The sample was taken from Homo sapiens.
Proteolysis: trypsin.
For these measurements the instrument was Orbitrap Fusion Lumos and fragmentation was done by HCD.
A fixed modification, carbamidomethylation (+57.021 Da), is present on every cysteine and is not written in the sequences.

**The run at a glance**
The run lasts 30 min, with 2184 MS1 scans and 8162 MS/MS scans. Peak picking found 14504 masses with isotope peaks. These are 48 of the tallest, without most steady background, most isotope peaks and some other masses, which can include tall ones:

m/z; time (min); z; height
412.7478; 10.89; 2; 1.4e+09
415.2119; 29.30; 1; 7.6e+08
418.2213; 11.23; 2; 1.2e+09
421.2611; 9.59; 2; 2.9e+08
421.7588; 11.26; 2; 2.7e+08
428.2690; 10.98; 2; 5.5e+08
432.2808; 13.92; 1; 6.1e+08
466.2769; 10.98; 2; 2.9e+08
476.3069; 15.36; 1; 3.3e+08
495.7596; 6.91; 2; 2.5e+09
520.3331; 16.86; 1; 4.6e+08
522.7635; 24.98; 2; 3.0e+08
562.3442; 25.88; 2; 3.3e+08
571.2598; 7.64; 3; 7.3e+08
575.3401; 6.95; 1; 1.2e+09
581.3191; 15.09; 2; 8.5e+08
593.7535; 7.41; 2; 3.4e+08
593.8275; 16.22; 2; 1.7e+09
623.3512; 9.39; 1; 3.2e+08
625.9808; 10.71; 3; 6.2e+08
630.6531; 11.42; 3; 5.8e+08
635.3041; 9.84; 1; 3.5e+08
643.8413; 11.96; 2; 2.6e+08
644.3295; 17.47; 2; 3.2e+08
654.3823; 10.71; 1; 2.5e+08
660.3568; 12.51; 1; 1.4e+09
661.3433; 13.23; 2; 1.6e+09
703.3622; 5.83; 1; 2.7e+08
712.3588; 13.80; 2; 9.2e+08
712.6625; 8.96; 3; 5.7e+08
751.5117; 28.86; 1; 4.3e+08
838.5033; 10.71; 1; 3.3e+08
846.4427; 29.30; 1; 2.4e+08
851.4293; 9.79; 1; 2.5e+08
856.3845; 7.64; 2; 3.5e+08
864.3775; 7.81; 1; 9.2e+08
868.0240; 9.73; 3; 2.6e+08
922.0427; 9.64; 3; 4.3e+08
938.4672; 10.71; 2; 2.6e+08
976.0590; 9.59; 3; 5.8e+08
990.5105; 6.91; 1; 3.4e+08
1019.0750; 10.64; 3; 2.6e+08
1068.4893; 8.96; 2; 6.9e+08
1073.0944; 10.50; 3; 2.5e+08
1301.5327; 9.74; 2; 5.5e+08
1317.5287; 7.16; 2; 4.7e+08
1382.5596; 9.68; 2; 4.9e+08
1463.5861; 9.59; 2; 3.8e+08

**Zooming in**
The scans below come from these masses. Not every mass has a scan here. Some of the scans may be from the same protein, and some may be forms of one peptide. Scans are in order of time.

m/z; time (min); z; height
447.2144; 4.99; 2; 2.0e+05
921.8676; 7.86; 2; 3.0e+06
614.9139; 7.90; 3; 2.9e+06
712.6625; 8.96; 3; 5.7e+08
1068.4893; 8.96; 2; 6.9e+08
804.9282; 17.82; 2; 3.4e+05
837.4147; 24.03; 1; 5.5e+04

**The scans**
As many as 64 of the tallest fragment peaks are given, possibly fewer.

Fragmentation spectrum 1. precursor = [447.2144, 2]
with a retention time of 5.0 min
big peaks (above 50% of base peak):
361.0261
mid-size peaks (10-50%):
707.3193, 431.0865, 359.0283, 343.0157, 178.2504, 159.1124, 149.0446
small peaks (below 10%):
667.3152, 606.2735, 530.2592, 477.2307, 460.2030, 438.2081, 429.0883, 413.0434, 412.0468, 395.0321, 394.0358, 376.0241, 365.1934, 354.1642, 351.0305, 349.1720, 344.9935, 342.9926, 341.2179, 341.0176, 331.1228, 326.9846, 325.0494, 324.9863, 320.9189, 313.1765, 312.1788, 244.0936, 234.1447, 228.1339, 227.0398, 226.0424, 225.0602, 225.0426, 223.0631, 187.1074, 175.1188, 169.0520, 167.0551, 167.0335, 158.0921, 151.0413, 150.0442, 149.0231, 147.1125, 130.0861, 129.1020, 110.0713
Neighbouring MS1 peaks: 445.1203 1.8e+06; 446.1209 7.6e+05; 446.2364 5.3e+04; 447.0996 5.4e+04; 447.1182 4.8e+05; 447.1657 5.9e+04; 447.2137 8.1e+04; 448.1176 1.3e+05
Peptide: SVTEQDSK
Estimated confidence: 90%
Protein: Immunoglobulin kappa light chain (P0DOX7) (or a close relative)
Peaks accounted for: 129.1020 y1-18, 130.0861 y1-17, 147.1125 y1, 159.1124 a2, 187.1074 b2, 234.1447 y2, 349.1720 y3, 354.1642 y6^2+, 438.2081 p-18^2+, 460.2030 y4-17, 477.2307 y4, 606.2735 y5, 707.3193 y6

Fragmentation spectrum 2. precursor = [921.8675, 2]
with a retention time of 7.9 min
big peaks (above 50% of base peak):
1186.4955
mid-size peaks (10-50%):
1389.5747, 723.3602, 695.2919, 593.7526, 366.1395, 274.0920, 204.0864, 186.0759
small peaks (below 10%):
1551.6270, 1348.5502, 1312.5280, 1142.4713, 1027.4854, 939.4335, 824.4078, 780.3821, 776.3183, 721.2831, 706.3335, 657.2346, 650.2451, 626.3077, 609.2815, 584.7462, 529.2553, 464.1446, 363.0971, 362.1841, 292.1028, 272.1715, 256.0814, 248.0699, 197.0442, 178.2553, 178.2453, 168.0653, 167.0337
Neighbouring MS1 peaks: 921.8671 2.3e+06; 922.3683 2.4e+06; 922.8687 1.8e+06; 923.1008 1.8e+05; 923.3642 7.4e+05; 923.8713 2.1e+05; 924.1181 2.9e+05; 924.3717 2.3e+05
Peptide: SCDTPPPCPR and O-linked sugar of composition HexNAc1Hex1NeuAc1 (+656.228 Da), position not fixed by the fragments
Estimated confidence: 90%
Protein: Immunoglobulin heavy constant gamma 3 (IGHG3, P01860)
Peaks accounted for: 168.0653 HexNAc-2H2O oxonium, 186.0759 HexNAc-H2O oxonium, 204.0864 HexNAc oxonium, 248.0699 b2, 272.1715 y2, 274.0920 NeuAc-H2O oxonium, 292.1028 NeuAc oxonium, 362.1841 y6^2+, 363.0971 b3, 366.1395 HexHexNAc oxonium, 464.1446 b4, 529.2553 y4, 593.7526 Y0^2+, 609.2815 y5-17, 626.3077 y5, 657.2346 HexHexNAcNeuAc oxonium, 695.2919 Y1^2+, 706.3335 y6-17, 723.3602 y6, 824.4078 y7, 939.4335 y8, 1186.4955 Y0, 1389.5747 Y1

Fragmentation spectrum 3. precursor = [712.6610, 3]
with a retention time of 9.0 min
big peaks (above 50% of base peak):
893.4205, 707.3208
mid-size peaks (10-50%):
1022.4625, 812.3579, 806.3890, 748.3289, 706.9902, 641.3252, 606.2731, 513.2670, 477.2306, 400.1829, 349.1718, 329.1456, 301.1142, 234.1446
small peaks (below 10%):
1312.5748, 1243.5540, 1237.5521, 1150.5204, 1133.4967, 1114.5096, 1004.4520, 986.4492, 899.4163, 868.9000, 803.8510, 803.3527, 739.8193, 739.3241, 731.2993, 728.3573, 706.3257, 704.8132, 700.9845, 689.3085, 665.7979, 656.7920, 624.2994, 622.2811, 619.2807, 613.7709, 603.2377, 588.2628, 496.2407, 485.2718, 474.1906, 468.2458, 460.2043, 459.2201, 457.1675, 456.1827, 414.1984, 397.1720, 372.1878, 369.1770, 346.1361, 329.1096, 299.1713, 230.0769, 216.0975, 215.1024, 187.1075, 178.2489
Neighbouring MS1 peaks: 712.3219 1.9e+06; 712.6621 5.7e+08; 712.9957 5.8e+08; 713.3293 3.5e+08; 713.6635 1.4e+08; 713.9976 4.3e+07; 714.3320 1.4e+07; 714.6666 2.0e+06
Relative to scan 1, this peptide measures about 1242.55 Da heavier. Shared peaks include scan 1's y2, y3, y4, y5 and y6.
Peptide: VDNALQSGNSQESVTEQDSK
Estimated confidence: 99%
Protein: Immunoglobulin kappa light chain (P0DOX7) (or a close relative)
Peaks accounted for: 187.1075 a2, 215.1024 b2, 216.0975 int. QS, 230.0769 int. DN, 234.1446 y2, 299.1713 int. NAL, 301.1142 int. DNA, 329.1456 b3, 346.1361 int. SGNS, 349.1718 y3, 372.1878 a4, 400.1829 b4, 414.1984 int. DNAL, 459.2201 y4-18, 460.2043 y4-17, 477.2306 y4, 485.2718 a5, 496.2407 b5-17, 513.2670 b5, 588.2628 y5-18, 606.2731 y5, 619.2807 y11^2+, 624.2994 b6-17, 641.3252 b6, 689.3085 y6-18, 704.8132 y13^2+, 706.9902 p-17^3+, 707.3208 y6, 728.3573 b7, 739.3241 y14-18^2+, 739.8193 y14-17^2+, 748.3289 y14^2+, 803.3527 y15-18^2+, 803.8510 y15-17^2+, 806.3890 y7, 812.3579 y15^2+, 868.9000 y16^2+, 893.4205 y8, 899.4163 b9, 986.4492 b10, 1004.4520 y9-18, 1022.4625 y9, 1114.5096 b11, 1133.4967 y10-17, 1150.5204 y10, 1237.5521 y11, 1243.5540 b12, 1312.5748 b13-18

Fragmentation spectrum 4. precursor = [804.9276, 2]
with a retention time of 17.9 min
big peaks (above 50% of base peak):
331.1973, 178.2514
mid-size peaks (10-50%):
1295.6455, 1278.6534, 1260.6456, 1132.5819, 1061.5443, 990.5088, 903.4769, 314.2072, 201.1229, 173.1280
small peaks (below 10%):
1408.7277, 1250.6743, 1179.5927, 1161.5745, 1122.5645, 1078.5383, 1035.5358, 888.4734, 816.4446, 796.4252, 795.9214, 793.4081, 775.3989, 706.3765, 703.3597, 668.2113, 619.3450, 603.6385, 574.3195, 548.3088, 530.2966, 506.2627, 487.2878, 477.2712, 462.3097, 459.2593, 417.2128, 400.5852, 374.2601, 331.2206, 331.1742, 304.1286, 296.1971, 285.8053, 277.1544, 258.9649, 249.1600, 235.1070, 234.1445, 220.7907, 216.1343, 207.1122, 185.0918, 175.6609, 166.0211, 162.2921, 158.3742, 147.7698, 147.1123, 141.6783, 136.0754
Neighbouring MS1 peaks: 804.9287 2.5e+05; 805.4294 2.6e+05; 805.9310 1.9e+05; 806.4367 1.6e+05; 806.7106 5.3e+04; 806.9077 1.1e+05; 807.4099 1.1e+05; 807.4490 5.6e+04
Peptide: SLIYAASSLQ(+0.98)SGVPSK
Estimated confidence: 99%
Protein: Immunoglobulin kappa variable 1-16 (IGKV1-16, P04430)
Peaks accounted for: 136.0754 imm(Y), 147.1123 y1, 173.1280 a2, 185.0918 int. PS, 201.1229 b2, 207.1122 int. YA-28, 216.1343 y2-18, 234.1445 y2, 235.1070 int. YA, 249.1600 int. IY-28, 277.1544 int. IY, 296.1971 b3-18, 314.2072 b3, 331.1973 y3, 459.2593 b4-18, 477.2712 b4, 487.2878 y5, 530.2966 b5-18, 548.3088 b5, 574.3195 y6, 619.3450 b6, 703.3597 y7, 706.3765 b7, 775.3989 b8-18, 793.4081 b8, 795.9214 p-18^2+, 796.4252 p-18^2+ 13C, 816.4446 y8, 888.4734 b9-18, 903.4769 y9, 990.5088 y10, 1035.5358 b10, 1061.5443 y11, 1122.5645 b11, 1132.5819 y12, 1161.5745 b12-18, 1179.5927 b12, 1260.6456 b13-18, 1278.6534 b13, 1295.6455 y13, 1408.7277 y14

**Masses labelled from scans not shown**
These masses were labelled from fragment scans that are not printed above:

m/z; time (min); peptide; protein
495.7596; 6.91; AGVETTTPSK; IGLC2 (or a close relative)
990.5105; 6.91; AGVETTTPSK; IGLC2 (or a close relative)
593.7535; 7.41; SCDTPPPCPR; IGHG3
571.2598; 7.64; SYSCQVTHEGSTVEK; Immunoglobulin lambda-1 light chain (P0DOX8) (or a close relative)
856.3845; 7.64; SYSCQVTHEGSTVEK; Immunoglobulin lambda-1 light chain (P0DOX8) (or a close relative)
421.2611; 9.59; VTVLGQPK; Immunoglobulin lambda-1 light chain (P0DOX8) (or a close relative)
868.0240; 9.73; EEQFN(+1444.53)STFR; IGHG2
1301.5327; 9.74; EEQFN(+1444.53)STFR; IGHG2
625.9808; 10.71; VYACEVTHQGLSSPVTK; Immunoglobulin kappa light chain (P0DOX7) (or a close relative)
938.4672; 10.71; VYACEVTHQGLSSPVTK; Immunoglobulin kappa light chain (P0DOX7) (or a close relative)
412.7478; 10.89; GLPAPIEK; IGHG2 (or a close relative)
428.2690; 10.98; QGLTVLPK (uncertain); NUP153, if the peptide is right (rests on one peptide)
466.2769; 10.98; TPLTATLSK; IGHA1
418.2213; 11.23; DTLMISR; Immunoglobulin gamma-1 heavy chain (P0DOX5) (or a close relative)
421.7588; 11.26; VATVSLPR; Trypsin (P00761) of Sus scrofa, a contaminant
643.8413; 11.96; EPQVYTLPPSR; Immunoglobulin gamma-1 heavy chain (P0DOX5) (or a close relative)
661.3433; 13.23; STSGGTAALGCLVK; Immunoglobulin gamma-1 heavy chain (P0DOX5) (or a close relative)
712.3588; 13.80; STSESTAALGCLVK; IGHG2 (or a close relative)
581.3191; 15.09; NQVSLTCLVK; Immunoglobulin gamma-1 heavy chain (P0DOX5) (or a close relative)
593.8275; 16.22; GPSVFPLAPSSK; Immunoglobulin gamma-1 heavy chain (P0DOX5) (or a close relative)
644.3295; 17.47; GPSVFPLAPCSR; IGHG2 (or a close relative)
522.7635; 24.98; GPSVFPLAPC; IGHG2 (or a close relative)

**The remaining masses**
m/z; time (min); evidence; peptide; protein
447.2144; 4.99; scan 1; SVTEQDSK; Immunoglobulin kappa light chain (P0DOX7) (or a close relative)
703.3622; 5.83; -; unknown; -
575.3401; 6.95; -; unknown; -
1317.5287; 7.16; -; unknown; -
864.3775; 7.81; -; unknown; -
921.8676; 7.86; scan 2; SCDTPPPCPR + O-linked sugar of composition HexNAc1Hex1NeuAc1 (+656.228 Da) (site open); IGHG3
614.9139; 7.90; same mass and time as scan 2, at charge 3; SCDTPPPCPR and O-linked sugar of composition HexNAc1Hex1NeuAc1 (+656.228 Da), position not fixed by the fragments; IGHG3
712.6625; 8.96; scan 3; VDNALQSGNSQESVTEQDSK; Immunoglobulin kappa light chain (P0DOX7) (or a close relative)
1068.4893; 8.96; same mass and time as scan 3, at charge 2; VDNALQSGNSQESVTEQDSK; Immunoglobulin kappa light chain (P0DOX7) (or a close relative)
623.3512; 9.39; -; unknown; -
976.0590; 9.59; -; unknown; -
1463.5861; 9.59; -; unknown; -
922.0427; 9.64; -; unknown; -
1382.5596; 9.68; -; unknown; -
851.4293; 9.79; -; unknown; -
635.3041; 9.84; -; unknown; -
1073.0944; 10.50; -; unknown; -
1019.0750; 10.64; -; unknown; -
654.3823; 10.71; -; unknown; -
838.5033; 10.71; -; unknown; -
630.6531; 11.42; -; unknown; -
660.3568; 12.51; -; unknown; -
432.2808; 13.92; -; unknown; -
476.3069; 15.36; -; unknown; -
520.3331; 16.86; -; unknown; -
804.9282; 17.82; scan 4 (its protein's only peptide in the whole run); SLIYAASSLQ(+0.98)SGVPSK; IGKV1-16 (rests on one peptide)
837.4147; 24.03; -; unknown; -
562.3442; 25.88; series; likely a PEG-type polymer or detergent, in a series with steps of C2H4O; -
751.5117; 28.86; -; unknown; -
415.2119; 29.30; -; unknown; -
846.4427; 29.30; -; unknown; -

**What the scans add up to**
- Scans 1 and 3: 2 peptides of Immunoglobulin kappa light chain (P0DOX7). These scans cover residues 150-169 of its 214 residues. Each could also come from a close relative.